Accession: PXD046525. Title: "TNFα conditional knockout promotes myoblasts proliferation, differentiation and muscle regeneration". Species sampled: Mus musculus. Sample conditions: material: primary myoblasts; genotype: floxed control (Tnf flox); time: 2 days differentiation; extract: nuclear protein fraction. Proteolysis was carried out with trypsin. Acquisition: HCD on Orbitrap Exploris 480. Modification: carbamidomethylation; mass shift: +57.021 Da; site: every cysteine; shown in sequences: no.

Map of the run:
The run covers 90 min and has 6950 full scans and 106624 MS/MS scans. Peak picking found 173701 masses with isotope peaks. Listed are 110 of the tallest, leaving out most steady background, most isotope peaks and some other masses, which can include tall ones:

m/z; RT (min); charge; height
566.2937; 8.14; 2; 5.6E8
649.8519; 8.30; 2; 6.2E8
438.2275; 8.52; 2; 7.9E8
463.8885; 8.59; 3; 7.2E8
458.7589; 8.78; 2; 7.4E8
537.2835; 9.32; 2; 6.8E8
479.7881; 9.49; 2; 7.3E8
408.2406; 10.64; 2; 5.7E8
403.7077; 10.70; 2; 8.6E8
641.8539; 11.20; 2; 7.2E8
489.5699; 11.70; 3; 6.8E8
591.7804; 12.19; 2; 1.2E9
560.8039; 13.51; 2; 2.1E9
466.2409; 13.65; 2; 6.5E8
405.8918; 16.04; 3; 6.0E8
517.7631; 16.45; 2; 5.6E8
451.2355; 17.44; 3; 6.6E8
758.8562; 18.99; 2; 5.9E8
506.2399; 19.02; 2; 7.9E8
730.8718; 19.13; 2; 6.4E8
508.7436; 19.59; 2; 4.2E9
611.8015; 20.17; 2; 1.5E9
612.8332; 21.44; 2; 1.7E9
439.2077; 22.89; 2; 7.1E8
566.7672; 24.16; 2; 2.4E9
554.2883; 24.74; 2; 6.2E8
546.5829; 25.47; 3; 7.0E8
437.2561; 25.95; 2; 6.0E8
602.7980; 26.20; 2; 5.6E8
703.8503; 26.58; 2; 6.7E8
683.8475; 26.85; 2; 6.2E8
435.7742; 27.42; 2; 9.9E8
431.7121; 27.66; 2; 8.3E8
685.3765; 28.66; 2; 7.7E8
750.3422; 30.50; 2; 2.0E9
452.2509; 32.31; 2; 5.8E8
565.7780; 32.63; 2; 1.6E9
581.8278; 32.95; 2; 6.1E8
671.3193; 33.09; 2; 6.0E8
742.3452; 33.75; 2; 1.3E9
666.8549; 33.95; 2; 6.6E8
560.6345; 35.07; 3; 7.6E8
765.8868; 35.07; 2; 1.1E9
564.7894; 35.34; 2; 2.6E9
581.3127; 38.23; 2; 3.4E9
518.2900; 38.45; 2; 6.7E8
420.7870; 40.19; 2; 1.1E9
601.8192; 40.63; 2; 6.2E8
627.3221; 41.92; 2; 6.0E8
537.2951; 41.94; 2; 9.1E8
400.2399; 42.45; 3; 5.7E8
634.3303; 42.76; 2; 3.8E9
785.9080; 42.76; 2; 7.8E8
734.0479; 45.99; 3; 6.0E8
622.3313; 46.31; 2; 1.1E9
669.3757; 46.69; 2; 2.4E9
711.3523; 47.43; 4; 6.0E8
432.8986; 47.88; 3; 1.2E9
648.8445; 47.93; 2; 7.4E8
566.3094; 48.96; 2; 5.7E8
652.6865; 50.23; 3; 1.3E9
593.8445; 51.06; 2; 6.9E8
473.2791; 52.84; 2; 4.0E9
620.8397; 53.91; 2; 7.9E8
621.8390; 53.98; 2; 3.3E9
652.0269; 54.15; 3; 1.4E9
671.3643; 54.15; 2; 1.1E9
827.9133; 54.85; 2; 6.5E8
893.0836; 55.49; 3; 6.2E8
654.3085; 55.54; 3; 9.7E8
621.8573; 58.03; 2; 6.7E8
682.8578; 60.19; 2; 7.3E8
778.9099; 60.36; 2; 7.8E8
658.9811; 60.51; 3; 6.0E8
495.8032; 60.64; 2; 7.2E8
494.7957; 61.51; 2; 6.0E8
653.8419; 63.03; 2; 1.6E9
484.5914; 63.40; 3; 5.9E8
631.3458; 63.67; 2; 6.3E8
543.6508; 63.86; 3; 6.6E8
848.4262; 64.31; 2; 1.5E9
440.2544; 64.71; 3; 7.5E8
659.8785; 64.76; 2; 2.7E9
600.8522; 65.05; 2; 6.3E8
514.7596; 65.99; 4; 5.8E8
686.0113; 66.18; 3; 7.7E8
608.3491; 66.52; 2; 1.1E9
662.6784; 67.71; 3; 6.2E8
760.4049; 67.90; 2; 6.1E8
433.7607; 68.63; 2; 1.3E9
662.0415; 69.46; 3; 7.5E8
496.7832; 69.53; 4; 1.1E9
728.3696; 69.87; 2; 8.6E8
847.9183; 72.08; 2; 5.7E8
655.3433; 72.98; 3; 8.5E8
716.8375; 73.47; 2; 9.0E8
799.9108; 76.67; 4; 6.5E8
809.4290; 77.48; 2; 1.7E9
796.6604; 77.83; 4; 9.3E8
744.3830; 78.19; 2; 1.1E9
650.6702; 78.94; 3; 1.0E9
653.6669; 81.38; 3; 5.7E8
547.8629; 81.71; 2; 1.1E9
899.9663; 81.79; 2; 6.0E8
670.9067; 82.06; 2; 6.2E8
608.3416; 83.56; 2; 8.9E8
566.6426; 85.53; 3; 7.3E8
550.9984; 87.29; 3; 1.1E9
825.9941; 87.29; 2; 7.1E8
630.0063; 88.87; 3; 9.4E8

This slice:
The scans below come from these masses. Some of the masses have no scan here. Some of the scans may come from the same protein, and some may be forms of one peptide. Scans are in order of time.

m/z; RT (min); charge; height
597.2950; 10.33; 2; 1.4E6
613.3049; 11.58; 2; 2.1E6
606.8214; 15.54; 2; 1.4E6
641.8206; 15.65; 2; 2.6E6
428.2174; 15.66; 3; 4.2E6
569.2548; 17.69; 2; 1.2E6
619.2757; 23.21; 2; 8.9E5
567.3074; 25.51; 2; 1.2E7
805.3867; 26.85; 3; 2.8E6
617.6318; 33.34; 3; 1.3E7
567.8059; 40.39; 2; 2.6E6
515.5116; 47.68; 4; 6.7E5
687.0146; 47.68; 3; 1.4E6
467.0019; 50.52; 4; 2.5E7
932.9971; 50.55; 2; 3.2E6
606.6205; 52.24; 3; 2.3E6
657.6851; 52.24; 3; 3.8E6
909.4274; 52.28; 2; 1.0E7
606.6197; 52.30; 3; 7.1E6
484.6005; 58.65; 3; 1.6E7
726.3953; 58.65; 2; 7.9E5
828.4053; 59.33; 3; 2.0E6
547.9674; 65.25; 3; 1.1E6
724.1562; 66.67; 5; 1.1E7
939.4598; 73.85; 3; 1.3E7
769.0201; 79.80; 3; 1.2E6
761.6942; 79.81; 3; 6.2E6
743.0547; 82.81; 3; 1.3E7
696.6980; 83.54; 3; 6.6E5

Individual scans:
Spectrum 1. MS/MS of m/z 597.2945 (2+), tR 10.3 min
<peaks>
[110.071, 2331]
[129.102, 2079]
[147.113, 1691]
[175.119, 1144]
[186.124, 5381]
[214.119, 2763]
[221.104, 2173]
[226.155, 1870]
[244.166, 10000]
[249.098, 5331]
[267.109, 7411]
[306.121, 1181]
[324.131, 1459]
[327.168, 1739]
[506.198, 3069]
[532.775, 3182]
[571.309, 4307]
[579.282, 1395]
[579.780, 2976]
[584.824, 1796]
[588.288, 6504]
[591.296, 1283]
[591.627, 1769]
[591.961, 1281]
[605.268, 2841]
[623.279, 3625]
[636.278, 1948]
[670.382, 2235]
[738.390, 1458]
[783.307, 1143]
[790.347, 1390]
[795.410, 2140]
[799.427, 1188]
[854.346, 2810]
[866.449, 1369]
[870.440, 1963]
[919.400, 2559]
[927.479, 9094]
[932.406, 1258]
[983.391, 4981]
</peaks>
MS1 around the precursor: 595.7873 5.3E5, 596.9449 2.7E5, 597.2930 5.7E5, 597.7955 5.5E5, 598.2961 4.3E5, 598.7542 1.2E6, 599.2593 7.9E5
Top candidate: EHGAEVPTEPK
Probability: 99%
Source protein: EH domain-binding protein 1-like protein 1 (Ehbp1l1, Q99MS7)
What each peak is: 147.113 y1 | 244.166 y2 | 571.309 y5 | 670.382 y6 | 799.427 y7 | 927.479 y9 | 532.775 y10^2 | 267.109 b2 | 324.131 b3 | 623.279 b6 | 129.102 y1-H2O | 226.155 y2-H2O | 249.098 b2-H2O | 306.121 b3-H2O | 506.198 b5-H2O | 605.268 b6-H2O | 932.406 b9-H2O | 588.288 precursor-H2O^2 | 110.071 immonium H

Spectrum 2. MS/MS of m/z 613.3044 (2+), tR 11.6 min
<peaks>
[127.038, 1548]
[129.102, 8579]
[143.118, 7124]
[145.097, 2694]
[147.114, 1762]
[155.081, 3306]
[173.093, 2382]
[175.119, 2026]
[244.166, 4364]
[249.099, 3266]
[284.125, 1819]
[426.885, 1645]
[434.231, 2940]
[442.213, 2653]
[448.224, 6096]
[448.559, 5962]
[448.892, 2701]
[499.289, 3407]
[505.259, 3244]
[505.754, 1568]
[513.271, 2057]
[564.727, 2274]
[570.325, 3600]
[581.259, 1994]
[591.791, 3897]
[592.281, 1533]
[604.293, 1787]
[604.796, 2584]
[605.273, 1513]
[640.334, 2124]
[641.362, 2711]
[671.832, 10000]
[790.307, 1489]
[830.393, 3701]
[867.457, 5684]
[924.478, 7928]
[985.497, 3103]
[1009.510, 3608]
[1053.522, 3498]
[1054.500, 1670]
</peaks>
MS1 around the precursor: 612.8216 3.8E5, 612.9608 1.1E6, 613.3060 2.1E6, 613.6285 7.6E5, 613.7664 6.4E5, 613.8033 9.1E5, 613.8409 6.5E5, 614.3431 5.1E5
Top candidate: ATEGPEAAGPTPK
Probability: 90%
Source protein: a variant or close relative of EH domain-binding protein 1-like protein 1 (Ehbp1l1, Q99MS7)
What each peak is: 147.114 y1 | 244.166 y2 | 499.289 y5 | 570.325 y6 | 641.362 y7 | 867.457 y9 | 434.231 y9^2 | 924.478 y10 | 1053.522 y11 | 173.093 b2 | 129.102 y1-H2O | 155.081 b2-H2O | 284.125 b3-H2O | 145.097 a2 | 604.796 precursor-NH3^2

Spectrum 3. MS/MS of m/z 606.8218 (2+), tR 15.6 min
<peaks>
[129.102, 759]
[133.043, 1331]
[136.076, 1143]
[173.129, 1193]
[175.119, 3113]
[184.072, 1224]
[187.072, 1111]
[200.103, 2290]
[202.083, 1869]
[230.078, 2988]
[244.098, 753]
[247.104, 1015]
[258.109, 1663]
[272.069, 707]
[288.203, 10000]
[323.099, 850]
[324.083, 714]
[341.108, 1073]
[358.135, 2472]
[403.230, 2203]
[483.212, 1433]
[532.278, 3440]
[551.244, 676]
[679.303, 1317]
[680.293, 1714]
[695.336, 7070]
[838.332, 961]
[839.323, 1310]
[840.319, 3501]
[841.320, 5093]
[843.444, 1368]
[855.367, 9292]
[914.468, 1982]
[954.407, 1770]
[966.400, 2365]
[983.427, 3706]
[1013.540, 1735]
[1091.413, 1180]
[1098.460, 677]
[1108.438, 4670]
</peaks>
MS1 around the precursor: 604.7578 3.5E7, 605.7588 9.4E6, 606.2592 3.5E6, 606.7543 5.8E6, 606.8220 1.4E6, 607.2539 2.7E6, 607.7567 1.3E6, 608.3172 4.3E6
Top candidate: AQVASEAGAGVPR
Probability: 65%
Source protein: EH domain-binding protein 1-like protein 1 (Ehbp1l1, Q99MS7), if the peptide is right
What each peak is: 175.119 y1 | 914.468 y10 | 1013.540 y11 | 200.103 b2

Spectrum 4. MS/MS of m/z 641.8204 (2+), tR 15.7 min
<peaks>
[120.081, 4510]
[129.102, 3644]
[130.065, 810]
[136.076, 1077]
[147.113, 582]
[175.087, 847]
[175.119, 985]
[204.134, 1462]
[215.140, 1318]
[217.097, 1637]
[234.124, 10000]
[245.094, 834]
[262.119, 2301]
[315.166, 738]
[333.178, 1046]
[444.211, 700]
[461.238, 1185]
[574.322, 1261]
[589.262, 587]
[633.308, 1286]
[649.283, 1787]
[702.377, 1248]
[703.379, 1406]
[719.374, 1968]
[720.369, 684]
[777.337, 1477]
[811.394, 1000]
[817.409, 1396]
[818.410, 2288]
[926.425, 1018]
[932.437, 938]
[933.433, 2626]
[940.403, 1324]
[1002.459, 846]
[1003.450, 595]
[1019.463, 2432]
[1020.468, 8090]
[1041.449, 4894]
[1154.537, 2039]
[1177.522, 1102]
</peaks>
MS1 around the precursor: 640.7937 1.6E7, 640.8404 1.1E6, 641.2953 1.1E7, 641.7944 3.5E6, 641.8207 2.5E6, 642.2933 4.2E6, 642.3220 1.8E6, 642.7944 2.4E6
Top candidate: KLDDSYSEAVR
Probability: 99%
Source protein: Kinectin (Ktn1, Q61595)
What each peak is: 175.119 y1 | 811.394 y7 | 926.425 y8 | 1041.449 y9 | 1154.537 y10 | 633.308 precursor-NH3^2 | 136.076 immonium Y

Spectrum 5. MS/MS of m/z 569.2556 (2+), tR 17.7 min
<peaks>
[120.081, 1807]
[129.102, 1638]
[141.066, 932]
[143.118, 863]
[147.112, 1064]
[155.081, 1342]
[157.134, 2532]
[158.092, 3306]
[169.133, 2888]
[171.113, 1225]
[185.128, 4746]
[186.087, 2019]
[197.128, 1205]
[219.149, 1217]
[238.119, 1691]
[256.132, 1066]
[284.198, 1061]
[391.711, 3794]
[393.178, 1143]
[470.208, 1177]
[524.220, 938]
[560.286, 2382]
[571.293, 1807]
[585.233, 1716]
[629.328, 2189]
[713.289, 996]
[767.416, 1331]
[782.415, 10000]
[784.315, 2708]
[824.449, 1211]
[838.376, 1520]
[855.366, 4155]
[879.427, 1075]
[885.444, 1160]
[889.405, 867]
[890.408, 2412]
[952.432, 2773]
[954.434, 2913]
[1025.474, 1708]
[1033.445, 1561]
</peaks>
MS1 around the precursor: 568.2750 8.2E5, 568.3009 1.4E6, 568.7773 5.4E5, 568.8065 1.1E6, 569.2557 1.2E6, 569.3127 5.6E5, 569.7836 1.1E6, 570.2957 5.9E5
Top candidate: NANSNLMMDK
Probability: 85%
Source protein: Kinectin (Ktn1, Q61595)
What each peak is: 147.112 y1 | 393.178 y3 | 524.220 y4 | 838.376 y7 | 952.432 y8 | 186.087 b2 | 129.102 y1-H2O | 158.092 a2

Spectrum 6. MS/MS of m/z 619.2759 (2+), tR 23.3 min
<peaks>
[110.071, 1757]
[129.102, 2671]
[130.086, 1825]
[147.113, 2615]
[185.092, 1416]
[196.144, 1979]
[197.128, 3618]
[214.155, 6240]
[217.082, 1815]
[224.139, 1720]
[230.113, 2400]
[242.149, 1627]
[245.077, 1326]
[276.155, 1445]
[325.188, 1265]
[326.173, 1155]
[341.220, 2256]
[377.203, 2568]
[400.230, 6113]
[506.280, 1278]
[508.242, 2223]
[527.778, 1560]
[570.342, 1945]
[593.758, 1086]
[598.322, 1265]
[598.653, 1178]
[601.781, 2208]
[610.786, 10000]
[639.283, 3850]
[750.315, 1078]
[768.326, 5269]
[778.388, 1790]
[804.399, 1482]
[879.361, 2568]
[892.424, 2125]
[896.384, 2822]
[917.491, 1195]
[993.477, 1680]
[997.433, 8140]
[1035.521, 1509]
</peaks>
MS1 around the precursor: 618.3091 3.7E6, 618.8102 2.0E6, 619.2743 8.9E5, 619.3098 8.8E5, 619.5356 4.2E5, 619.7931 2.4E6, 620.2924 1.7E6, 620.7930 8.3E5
Top candidate: (-17.03)-QLTQEM(+15.99)MTEK
Probability: 95%
Source protein: a variant or close relative of Kinectin (Ktn1, Q61595)
What each peak is: 147.113 y1 | 276.155 y2 | 377.203 y3 | 508.242 y4 | 326.173 b3 | 129.102 y1-H2O | 130.086 y1-NH3 | 197.128 a2

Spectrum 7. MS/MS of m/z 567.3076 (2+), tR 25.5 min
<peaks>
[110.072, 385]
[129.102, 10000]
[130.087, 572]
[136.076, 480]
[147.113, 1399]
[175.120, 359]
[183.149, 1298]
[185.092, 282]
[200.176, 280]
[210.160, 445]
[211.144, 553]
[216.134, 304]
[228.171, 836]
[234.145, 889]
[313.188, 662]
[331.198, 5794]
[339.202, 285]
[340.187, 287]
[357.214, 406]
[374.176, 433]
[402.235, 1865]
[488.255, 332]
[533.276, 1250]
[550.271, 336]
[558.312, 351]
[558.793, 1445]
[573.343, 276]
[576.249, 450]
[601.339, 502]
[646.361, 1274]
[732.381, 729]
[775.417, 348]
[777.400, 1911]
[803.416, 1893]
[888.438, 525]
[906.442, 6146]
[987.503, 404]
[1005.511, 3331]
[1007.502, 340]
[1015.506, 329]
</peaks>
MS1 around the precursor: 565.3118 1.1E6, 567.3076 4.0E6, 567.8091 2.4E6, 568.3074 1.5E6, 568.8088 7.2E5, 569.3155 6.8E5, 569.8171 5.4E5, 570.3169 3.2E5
Top candidate: KVEMLMAPSK
Probability: 99%
Source protein: Kinectin (Ktn1, Q61595)
What each peak is: 147.113 y1 | 234.145 y2 | 331.198 y3 | 402.235 y4 | 533.276 y5 | 646.361 y6 | 777.400 y7 | 906.442 y8 | 1005.511 y9 | 228.171 b2 | 357.214 b3 | 488.255 b4 | 601.339 b5 | 732.381 b6 | 803.416 b7 | 987.503 b9 | 129.102 y1-H2O | 130.087 y1-NH3 | 216.134 y2-H2O | 313.188 y3-H2O | 888.438 y8-H2O | 210.160 b2-H2O | 211.144 b2-NH3 | 339.202 b3-H2O | 340.187 b3-NH3 | 200.176 a2 | 573.343 a5 | 775.417 a7 | 558.793 precursor-NH3^2 | 185.092 int(PS) | 374.176 int(EML)

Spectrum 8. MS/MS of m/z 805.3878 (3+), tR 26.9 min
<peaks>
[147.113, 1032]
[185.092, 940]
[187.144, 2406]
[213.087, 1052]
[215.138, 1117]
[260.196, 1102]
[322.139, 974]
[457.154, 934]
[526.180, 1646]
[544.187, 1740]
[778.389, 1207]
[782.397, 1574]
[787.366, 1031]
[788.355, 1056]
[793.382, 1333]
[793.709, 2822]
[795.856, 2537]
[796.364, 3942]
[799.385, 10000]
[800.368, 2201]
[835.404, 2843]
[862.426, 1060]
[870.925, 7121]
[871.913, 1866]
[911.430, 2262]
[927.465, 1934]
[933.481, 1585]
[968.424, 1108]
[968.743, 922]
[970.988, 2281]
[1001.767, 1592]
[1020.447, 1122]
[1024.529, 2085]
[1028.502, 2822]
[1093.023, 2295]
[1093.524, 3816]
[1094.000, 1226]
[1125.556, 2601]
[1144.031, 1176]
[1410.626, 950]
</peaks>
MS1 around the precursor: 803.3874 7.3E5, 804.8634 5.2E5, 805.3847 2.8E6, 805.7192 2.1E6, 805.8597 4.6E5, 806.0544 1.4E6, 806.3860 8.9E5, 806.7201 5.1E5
Top candidate: QTEDSLANEQDHLASKEEELK
Probability: 99%
Source protein: Kinectin (Ktn1, Q61595)
What each peak is: 147.113 y1 | 260.196 y2 | 933.481 y8 | 778.389 y13^2 | 835.404 y14^2 | 870.925 y15^2 | 927.465 y16^2 | 970.988 y17^2 | 1028.502 y18^2 | 1093.023 y19^2 | 862.426 y15-NH3^2 | 213.087 b2-NH3 | 457.154 b4-NH3 | 544.187 b5-NH3 | 799.385 precursor-H2O^3 | 1093.524 y19^2 M+1

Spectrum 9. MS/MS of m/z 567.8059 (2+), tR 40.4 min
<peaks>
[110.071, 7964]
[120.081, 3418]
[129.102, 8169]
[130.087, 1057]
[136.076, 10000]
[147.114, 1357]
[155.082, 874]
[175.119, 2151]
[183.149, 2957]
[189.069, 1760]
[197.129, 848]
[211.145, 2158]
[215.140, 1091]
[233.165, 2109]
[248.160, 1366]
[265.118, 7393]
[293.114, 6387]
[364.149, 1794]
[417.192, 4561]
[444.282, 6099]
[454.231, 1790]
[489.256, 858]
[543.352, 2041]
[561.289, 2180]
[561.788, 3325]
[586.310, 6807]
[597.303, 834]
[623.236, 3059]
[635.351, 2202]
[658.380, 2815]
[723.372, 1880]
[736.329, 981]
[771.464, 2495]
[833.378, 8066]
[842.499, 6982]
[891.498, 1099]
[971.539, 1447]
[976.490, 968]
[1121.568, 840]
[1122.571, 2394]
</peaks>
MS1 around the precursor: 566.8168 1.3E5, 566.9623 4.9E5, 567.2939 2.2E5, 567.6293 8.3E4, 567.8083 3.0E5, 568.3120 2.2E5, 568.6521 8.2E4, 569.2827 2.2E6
Top candidate: YEALDVPVTK
Probability: 99%
Source protein: EH domain-binding protein 1-like protein 1 (Ehbp1l1, Q99MS7)
What each peak is: 147.114 y1 | 248.160 y2 | 444.282 y4 | 543.352 y5 | 658.380 y6 | 771.464 y7 | 842.499 y8 | 971.539 y9 | 293.114 b2 | 364.149 b3 | 129.102 y1-H2O | 130.087 y1-NH3 | 265.118 a2 | 197.129 int(VP) | 136.076 immonium Y
Probably mixed in: KFETAPGMIHPGAWR [z=3] - 175.119 y1 | 489.256 y4 | 586.310 y5 | 723.372 y6 | 1121.568 y10

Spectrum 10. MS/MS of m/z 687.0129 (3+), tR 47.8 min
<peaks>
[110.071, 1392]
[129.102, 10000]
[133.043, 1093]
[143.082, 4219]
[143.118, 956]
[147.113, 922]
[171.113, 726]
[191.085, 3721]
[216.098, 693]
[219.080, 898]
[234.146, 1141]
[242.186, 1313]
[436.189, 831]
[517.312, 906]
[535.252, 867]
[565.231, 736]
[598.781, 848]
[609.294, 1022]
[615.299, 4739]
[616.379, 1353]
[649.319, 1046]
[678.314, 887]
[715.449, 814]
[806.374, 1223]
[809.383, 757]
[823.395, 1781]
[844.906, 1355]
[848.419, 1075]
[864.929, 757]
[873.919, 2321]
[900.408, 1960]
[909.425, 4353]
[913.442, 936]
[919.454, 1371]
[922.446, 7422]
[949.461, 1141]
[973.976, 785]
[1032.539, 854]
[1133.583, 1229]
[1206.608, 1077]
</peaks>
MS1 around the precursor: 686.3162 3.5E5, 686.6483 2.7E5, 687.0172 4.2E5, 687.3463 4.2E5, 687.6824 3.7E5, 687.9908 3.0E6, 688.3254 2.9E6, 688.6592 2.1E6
Top candidate: LKEASEMHTLLQLECEK
Probability: 99%
Source protein: Kinectin (Ktn1, Q61595)
What each peak is: 147.113 y1 | 436.189 y3 | 565.231 y4 | 678.314 y5 | 806.374 y6 | 919.454 y7 | 1032.539 y8 | 1133.583 y9 | 809.383 y13^2 | 844.906 y14^2 | 909.425 y15^2 | 649.319 y16^3 | 242.186 b2 | 129.102 y1-H2O | 900.408 y15-H2O^2 | 110.071 immonium H | 133.043 immonium C(cam)
Probably mixed in: SMPTSQSHGSLTAELWDSK [z=3] - 219.080 b2 | 234.146 y2 | 535.252 y4 | 848.419 y7 | 949.461 y8 | 1206.608 y11

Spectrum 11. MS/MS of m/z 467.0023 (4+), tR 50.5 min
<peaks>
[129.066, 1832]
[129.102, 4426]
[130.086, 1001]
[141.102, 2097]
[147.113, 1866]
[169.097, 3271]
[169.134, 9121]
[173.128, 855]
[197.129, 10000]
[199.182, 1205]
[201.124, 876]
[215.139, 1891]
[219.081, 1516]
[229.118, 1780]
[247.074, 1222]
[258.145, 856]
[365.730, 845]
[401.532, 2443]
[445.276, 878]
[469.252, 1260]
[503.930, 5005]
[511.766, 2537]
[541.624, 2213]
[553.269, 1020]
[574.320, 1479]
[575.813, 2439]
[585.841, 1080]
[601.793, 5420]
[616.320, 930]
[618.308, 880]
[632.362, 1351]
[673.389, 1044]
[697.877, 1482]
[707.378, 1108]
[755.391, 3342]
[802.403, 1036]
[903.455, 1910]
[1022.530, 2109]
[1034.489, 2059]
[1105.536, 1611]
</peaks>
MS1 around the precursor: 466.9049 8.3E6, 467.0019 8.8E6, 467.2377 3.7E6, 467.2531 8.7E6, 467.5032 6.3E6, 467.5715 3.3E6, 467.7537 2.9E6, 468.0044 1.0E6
Top candidate: EIIDMIKPDHVEGIQK
Probability: 99%
Source protein: Kinectin (Ktn1, Q61595)
What each peak is: 147.113 y1 | 445.276 y4 | 574.320 y5 | 673.389 y6 | 1022.530 y9 | 511.766 y9^2 | 575.813 y10^2 | 632.362 y11^2 | 697.877 y12^2 | 755.391 y13^2 | 503.930 y13^3 | 541.624 y14^3 | 129.102 y1-H2O | 130.086 y1-NH3 | 258.145 y2-NH3 | 215.139 a2

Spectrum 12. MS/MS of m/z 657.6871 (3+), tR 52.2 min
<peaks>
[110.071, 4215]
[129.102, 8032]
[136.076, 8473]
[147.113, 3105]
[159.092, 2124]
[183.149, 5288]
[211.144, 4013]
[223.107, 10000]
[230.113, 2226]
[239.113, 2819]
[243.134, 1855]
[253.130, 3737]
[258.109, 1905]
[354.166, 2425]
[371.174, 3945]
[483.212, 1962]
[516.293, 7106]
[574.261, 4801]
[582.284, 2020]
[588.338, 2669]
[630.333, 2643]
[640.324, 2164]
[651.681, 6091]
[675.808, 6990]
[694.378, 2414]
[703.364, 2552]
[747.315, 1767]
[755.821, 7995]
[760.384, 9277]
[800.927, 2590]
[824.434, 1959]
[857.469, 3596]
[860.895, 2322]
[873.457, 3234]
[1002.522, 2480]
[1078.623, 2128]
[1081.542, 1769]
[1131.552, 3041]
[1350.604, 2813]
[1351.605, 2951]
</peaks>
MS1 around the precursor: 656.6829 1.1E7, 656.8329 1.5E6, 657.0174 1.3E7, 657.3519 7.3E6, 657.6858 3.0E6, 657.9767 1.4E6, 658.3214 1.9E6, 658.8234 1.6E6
Top candidate: QEIEVLKEEIGN(+0.98)AQLEK
Probability: 90%
Source protein: Kinectin (Ktn1, Q61595)
What each peak is: 147.113 y1 | 588.338 y5 | 703.364 y6 | 760.384 y7 | 1002.522 y9 | 1131.552 y10 | 630.333 y11^2 | 800.927 y14^2 | 857.469 y15^2 | 258.109 b2 | 129.102 y1-H2O | 354.166 b3-NH3 | 483.212 b4-NH3 | 582.284 b5-NH3 | 694.378 b6-H2O | 1081.542 b9-NH3 | 230.113 a2 | 651.681 precursor-H2O^3

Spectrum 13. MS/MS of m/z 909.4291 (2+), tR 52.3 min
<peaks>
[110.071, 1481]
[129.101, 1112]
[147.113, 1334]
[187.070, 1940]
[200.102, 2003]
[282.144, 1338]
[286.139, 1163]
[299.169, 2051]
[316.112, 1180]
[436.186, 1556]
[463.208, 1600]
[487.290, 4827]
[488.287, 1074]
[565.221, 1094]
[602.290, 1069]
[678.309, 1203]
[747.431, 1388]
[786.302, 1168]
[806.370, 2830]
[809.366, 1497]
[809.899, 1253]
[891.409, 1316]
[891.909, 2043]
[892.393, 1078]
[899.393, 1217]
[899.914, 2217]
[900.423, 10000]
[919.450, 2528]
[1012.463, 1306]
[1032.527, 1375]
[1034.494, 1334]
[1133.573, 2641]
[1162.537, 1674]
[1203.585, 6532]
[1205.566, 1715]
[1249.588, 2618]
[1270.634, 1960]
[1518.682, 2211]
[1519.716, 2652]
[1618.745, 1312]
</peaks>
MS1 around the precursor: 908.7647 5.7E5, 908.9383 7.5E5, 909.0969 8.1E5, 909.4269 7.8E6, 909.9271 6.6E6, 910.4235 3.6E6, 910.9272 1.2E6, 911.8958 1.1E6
Against scan 10, this peptide measures about 241.17 Da lighter. The peaks in common include scan 10's y3, y4, y5, y6, y7, y8, y9 and y13^2.
Top candidate: EASEMHTLLQLECEK
Probability: 99%
Source protein: Kinectin (Ktn1, Q61595)
What each peak is: 147.113 y1 | 436.186 y3 | 565.221 y4 | 678.309 y5 | 806.370 y6 | 919.450 y7 | 1032.527 y8 | 1133.573 y9 | 1270.634 y10 | 809.366 y13^2 | 786.302 b7 | 899.393 b8 | 1012.463 b9 | 129.101 y1-H2O | 900.423 precursor-H2O^2 | 110.071 immonium H

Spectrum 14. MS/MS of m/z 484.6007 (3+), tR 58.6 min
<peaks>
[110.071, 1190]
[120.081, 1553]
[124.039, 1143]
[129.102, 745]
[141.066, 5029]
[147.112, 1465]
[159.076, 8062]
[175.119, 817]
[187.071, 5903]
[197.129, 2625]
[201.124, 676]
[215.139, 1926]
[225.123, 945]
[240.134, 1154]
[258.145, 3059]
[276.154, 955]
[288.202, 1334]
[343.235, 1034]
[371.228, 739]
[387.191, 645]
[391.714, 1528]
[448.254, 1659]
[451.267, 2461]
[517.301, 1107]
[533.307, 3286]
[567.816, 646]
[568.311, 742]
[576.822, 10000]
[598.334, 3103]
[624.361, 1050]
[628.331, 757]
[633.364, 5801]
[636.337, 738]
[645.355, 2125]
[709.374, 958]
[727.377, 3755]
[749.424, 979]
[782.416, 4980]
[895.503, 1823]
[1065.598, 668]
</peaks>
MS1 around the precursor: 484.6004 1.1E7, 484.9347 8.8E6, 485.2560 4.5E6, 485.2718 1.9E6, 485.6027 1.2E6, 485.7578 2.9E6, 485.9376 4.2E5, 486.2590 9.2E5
Top candidate: GELSGLLHQLQEK
Probability: 99%
Source protein: Kinectin (Ktn1, Q61595)
What each peak is: 147.112 y1 | 276.154 y2 | 517.301 y4 | 645.355 y5 | 782.416 y6 | 391.714 y6^2 | 895.503 y7 | 448.254 y7^2 | 1065.598 y9 | 533.307 y9^2 | 576.822 y10^2 | 633.364 y11^2 | 187.071 b2 | 387.191 b4 | 129.102 y1-H2O | 258.145 y2-H2O | 628.331 y5-NH3 | 567.816 y10-H2O^2 | 568.311 y10-NH3^2 | 624.361 y11-H2O^2 | 159.076 a2 | 201.124 int(LS) | 371.228 int(LSGL) | 110.071 immonium H

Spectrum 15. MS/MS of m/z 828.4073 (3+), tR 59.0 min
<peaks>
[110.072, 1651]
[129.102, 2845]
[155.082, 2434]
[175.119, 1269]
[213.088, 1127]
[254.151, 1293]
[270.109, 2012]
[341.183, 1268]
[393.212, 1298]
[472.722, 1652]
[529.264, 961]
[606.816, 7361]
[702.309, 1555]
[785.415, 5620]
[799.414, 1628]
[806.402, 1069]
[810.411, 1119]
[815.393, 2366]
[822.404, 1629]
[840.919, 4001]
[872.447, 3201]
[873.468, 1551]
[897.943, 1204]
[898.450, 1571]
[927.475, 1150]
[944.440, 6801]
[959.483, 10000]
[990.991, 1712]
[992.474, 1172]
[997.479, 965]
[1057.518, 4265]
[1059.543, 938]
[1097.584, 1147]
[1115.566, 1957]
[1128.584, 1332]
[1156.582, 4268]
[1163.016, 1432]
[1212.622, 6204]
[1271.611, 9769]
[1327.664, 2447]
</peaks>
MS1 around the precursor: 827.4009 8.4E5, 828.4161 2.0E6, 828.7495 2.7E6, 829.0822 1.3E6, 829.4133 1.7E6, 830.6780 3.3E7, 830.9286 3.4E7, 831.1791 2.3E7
Top candidate: TARDEEIELVDPGVSSPEAEALR
Probability: 90%
Source protein: EH domain-binding protein 1-like protein 1 (Ehbp1l1, Q99MS7)
What each peak is: 175.119 y1 | 785.415 y7 | 393.212 y7^2 | 872.447 y8 | 959.483 y9 | 1115.566 y11 | 1212.622 y12 | 606.816 y12^2 | 1327.664 y13 | 702.309 b6 | 815.393 b7 | 944.440 b8 | 472.722 b8^2 | 1057.518 b9 | 529.264 b9^2 | 1156.582 b10 | 1271.611 b11 | 806.402 b15^2 | 898.450 b17^2 | 155.082 b2-H2O | 840.919 b16-H2O^2 | 822.404 precursor-H2O^3 | 213.088 int(DP) | 254.151 int(PGV) | 270.109 int(DPG) | 341.183 int(PGVS)

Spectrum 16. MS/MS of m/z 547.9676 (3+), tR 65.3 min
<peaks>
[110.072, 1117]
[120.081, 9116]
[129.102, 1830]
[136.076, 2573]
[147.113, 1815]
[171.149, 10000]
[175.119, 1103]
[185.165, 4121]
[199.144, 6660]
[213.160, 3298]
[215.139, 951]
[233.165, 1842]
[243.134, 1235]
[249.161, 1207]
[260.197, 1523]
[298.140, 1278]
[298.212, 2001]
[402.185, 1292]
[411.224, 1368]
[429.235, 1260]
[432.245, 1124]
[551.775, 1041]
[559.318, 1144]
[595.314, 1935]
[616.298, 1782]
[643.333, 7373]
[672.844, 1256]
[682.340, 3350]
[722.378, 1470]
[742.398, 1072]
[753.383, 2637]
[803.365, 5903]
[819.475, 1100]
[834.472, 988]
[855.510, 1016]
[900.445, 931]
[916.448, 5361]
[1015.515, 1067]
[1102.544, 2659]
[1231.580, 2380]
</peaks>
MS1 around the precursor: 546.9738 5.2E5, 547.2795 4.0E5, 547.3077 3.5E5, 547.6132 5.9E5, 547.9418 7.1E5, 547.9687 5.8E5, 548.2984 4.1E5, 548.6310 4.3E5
Top candidate: VVVIESVLCPSHFR
Probability: 99%
Source protein: Actin-related protein 10 (Actr10, Q9QZB7)
What each peak is: 175.119 y1 | 643.333 y5 | 803.365 y6 | 402.185 y6^2 | 916.448 y7 | 1015.515 y8 | 1102.544 y9 | 551.775 y9^2 | 1231.580 y10 | 616.298 y10^2 | 672.844 y11^2 | 722.378 y12^2 | 199.144 b2 | 298.212 b3 | 171.149 a2 | 185.165 int(VI-CO) | 213.160 int(VI) | 215.139 int(IE-CO) | 243.134 int(IE) | 429.235 int(VIES) | 110.072 immonium H | 120.081 immonium F

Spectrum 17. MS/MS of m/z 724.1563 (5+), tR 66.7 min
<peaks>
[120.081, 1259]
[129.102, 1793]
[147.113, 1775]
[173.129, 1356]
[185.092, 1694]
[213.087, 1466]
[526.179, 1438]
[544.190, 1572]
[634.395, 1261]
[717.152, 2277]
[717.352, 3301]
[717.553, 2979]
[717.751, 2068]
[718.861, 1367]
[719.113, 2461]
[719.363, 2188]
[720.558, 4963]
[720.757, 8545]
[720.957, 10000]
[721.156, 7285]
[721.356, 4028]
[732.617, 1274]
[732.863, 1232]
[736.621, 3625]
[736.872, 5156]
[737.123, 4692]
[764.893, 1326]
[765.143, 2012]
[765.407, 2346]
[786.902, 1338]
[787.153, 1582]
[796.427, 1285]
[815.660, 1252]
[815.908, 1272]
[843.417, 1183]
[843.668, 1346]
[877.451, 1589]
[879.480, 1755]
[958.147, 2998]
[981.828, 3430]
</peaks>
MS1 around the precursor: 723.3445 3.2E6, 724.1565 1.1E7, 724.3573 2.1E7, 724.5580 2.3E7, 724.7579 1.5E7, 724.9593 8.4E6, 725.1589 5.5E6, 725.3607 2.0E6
Top candidate: QTEDSLANEQDHLASKEEELKDVQNMNFLLK
Probability: 60%
Source protein: Kinectin (Ktn1, Q61595), if the peptide is right
What each peak is: 147.113 y1 | 634.395 y5 | 879.480 y7 | 796.427 y13^2 | 958.147 y24^3 | 981.828 y25^3 | 129.102 y1-H2O | 213.087 b2-NH3 | 544.190 b5-NH3 | 720.558 precursor-H2O^5 | 720.757 precursor-NH3^5 | 120.081 immonium F | 720.957 precursor-NH3^5 M+1 | 721.156 precursor-NH3^5 M+2 | 721.356 precursor-NH3^5 M+3

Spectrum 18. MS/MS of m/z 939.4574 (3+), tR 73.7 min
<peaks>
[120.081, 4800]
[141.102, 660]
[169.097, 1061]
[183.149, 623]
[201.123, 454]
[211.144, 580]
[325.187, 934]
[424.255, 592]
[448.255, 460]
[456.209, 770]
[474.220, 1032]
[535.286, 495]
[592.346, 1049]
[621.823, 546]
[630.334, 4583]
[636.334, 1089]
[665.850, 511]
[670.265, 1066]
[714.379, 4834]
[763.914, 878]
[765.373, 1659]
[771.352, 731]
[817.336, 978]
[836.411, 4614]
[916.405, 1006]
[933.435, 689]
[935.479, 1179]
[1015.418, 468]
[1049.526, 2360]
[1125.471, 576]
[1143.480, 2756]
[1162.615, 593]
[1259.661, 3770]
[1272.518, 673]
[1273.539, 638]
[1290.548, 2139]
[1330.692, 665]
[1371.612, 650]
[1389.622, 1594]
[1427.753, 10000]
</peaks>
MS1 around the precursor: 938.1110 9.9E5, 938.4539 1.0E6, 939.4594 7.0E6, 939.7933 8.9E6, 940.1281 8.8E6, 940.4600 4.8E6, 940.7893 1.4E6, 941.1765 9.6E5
Top candidate: LSDASPAEDEQFVPAPLNVAETSSSVR
Probability: 99%
Source protein: Kinectin (Ktn1, Q61595)
What each peak is: 448.255 y4 | 535.286 y5 | 636.334 y6 | 765.373 y7 | 836.411 y8 | 935.479 y9 | 1049.526 y10 | 1162.615 y11 | 1259.661 y12 | 630.334 y12^2 | 1330.692 y13 | 665.850 y13^2 | 1427.753 y14 | 714.379 y14^2 | 763.914 y15^2 | 201.123 b2 | 474.220 b5 | 771.352 b8 | 1015.418 b10 | 1143.480 b11 | 1290.548 b12 | 1389.622 b13 | 621.823 y12-NH3^2 | 456.209 b5-H2O | 1125.471 b11-H2O | 1371.612 b13-H2O | 141.102 int(PA-CO) | 169.097 int(PA) | 183.149 int(PL-CO) | 211.144 int(PL) | 325.187 int(PLN) | 424.255 int(PLNV) | 592.346 int(PAPLNV) | 670.265 int(PAEDEQ) | 120.081 immonium F

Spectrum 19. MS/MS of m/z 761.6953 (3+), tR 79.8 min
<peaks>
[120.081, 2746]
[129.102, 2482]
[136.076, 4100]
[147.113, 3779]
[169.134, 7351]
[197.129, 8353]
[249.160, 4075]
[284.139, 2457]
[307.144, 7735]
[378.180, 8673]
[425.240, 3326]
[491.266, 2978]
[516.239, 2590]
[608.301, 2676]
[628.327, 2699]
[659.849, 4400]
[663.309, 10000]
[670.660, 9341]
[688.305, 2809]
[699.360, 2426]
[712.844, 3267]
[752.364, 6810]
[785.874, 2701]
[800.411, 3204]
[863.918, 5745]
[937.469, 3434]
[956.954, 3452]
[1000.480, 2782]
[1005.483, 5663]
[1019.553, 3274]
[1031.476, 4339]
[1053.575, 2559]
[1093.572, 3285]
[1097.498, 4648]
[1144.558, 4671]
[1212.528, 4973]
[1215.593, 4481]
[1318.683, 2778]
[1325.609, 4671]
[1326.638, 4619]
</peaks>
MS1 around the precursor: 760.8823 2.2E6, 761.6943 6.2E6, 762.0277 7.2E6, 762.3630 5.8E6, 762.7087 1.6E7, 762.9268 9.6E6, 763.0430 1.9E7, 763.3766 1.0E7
Top candidate: GTCAQVCSTPQFEELESVLK
Probability: 60%
Source protein: Kinectin (Ktn1, Q61595), if the peptide is right
What each peak is: 147.113 y1 | 1093.572 y9 | 1318.683 y11 | 659.849 y11^2 | 129.102 y1-H2O | 120.081 immonium F

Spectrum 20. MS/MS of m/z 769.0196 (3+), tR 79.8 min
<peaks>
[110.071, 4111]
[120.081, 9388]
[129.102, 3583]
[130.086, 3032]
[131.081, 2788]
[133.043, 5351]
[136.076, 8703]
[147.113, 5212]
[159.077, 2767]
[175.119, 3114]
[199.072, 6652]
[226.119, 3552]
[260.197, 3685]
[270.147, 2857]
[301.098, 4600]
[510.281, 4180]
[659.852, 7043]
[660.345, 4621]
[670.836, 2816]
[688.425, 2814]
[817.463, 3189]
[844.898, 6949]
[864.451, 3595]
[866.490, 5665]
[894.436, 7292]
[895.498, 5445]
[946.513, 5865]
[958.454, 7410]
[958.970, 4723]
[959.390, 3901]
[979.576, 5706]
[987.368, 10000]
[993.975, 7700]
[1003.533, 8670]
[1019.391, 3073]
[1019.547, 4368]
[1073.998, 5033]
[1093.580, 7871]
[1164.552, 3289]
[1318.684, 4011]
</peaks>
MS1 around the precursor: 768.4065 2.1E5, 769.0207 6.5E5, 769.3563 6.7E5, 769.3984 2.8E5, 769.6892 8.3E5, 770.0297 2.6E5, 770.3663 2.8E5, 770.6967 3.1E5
Top candidate: no reliable match

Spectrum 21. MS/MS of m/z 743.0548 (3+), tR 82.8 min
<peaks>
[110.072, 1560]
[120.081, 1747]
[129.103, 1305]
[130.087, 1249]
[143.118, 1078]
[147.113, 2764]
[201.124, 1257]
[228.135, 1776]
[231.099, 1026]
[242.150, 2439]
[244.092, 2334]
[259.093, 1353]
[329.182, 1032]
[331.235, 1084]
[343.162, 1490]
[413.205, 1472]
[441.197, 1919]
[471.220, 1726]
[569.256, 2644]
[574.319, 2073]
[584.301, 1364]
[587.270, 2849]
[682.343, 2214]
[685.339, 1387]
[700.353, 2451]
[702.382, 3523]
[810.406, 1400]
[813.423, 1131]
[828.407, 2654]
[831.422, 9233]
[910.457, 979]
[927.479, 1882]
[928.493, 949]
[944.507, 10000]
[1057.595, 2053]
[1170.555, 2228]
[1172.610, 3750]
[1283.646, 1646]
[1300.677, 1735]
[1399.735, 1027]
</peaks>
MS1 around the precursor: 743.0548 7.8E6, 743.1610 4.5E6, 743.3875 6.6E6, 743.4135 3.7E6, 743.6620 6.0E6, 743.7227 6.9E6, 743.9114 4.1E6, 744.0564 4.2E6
Top candidate: EESLQIQVQDILEQNEALK
Probability: 99%
Source protein: Kinectin (Ktn1, Q61595)
What each peak is: 147.113 y1 | 331.235 y3 | 574.319 y5 | 702.382 y6 | 831.422 y7 | 944.507 y8 | 1057.595 y9 | 1172.610 y10 | 1300.677 y11 | 1399.735 y12 | 259.093 b2 | 587.270 b5 | 700.353 b6 | 828.407 b7 | 927.479 b8 | 1170.555 b10 | 1283.646 b11 | 129.103 y1-H2O | 130.087 y1-NH3 | 813.423 y7-H2O | 441.197 b4-H2O | 569.256 b5-H2O | 682.343 b6-H2O | 810.406 b7-H2O | 910.457 b8-NH3 | 231.099 a2 | 201.124 int(SL) | 228.135 int(QV) | 242.150 int(LQ) | 244.092 int(QD) | 329.182 int(SLQ) | 343.162 int(VQD) | 471.220 int(QVQD)

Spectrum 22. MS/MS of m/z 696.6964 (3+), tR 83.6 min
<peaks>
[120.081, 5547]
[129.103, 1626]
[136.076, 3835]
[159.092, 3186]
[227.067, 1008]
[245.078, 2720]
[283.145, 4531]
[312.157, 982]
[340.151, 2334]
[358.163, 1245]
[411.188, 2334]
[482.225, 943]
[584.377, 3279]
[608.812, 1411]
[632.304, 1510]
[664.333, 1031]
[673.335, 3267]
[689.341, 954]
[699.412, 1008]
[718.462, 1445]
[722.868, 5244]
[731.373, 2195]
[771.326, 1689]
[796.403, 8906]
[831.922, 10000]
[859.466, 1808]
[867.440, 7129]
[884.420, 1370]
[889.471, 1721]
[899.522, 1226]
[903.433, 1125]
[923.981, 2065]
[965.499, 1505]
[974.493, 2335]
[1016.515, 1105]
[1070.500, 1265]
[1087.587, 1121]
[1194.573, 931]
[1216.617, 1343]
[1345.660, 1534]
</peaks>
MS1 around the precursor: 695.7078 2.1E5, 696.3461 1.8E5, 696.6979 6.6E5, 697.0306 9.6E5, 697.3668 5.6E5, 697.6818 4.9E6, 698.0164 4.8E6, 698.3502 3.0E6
Top candidate: FYPDKIDYFSLDPLNIK
Probability: 90%
Source protein: EH domain-binding protein 1-like protein 1 (Ehbp1l1, Q99MS7)
What each peak is: 584.377 y5 | 699.412 y6 | 899.522 y8 | 889.471 y15^2 | 129.103 y1-H2O | 283.145 a2 | 120.081 immonium F | 136.076 immonium Y
Probably mixed in: EDLAAFVEELDKVEAQER [z=3] - 245.078 b2 | 358.163 b3 | 632.304 y5 | 731.373 y6 | 859.466 y7 | 974.493 y8 | 1216.617 y10 | 1345.660 y11

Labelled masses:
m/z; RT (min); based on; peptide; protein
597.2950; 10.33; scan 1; EHGAEVPTEPK; Ehbp1l1
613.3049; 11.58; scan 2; ATEGPEAAGPTPK; a variant or close relative of Ehbp1l1
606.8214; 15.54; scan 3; AQVASEAGAGVPR (uncertain); Ehbp1l1, if the peptide is right
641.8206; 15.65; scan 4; KLDDSYSEAVR; Ktn1
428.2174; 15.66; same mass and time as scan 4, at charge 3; KLDDSYSEAVR; Ktn1
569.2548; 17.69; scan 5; NANSNLMMDK; Ktn1
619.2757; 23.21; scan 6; (-17.03)-QLTQEM(+15.99)MTEK; a variant or close relative of Ktn1
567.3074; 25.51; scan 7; KVEMLMAPSK; Ktn1
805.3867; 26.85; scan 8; QTEDSLANEQDHLASKEEELK; Ktn1
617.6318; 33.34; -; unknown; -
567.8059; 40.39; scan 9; YEALDVPVTK; Ehbp1l1
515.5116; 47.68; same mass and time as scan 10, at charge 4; LKEASEMHTLLQLECEK; Ktn1
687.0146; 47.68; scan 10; LKEASEMHTLLQLECEK; Ktn1
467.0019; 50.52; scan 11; EIIDMIKPDHVEGIQK; Ktn1
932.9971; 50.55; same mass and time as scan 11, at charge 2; EIIDMIKPDHVEGIQK; Ktn1
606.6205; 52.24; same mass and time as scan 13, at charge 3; EASEMHTLLQLECEK; Ktn1
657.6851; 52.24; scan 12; QEIEVLKEEIGN(+0.98)AQLEK; Ktn1
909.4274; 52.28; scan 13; EASEMHTLLQLECEK; Ktn1
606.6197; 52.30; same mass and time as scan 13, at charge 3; EASEMHTLLQLECEK; Ktn1
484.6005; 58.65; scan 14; GELSGLLHQLQEK; Ktn1
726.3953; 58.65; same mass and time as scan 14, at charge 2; GELSGLLHQLQEK; Ktn1
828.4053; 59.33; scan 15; TARDEEIELVDPGVSSPEAEALR; Ehbp1l1
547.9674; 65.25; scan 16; VVVIESVLCPSHFR; Actr10
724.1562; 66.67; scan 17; QTEDSLANEQDHLASKEEELKDVQNMNFLLK (uncertain); Ktn1, if the peptide is right
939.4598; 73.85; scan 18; LSDASPAEDEQFVPAPLNVAETSSSVR; Ktn1
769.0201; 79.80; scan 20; unknown; -
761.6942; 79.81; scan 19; GTCAQVCSTPQFEELESVLK (uncertain); Ktn1, if the peptide is right
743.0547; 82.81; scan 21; EESLQIQVQDILEQNEALK; Ktn1
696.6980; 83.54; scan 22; FYPDKIDYFSLDPLNIK; Ehbp1l1

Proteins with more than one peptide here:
- Scans 1, 2, 9, 15 and 22: 5 peptides of EH domain-binding protein 1-like protein 1 (Ehbp1l1, Q99MS7) or of its close relatives. Scan 3 may belong here too.
- Scans 4, 5, 6, 7, 8, 10, 11, 12, 13, 14, 18 and 21: 12 peptides of Kinectin (Ktn1, Q61595) or of its close relatives. Scans 17 and 19 may belong here too.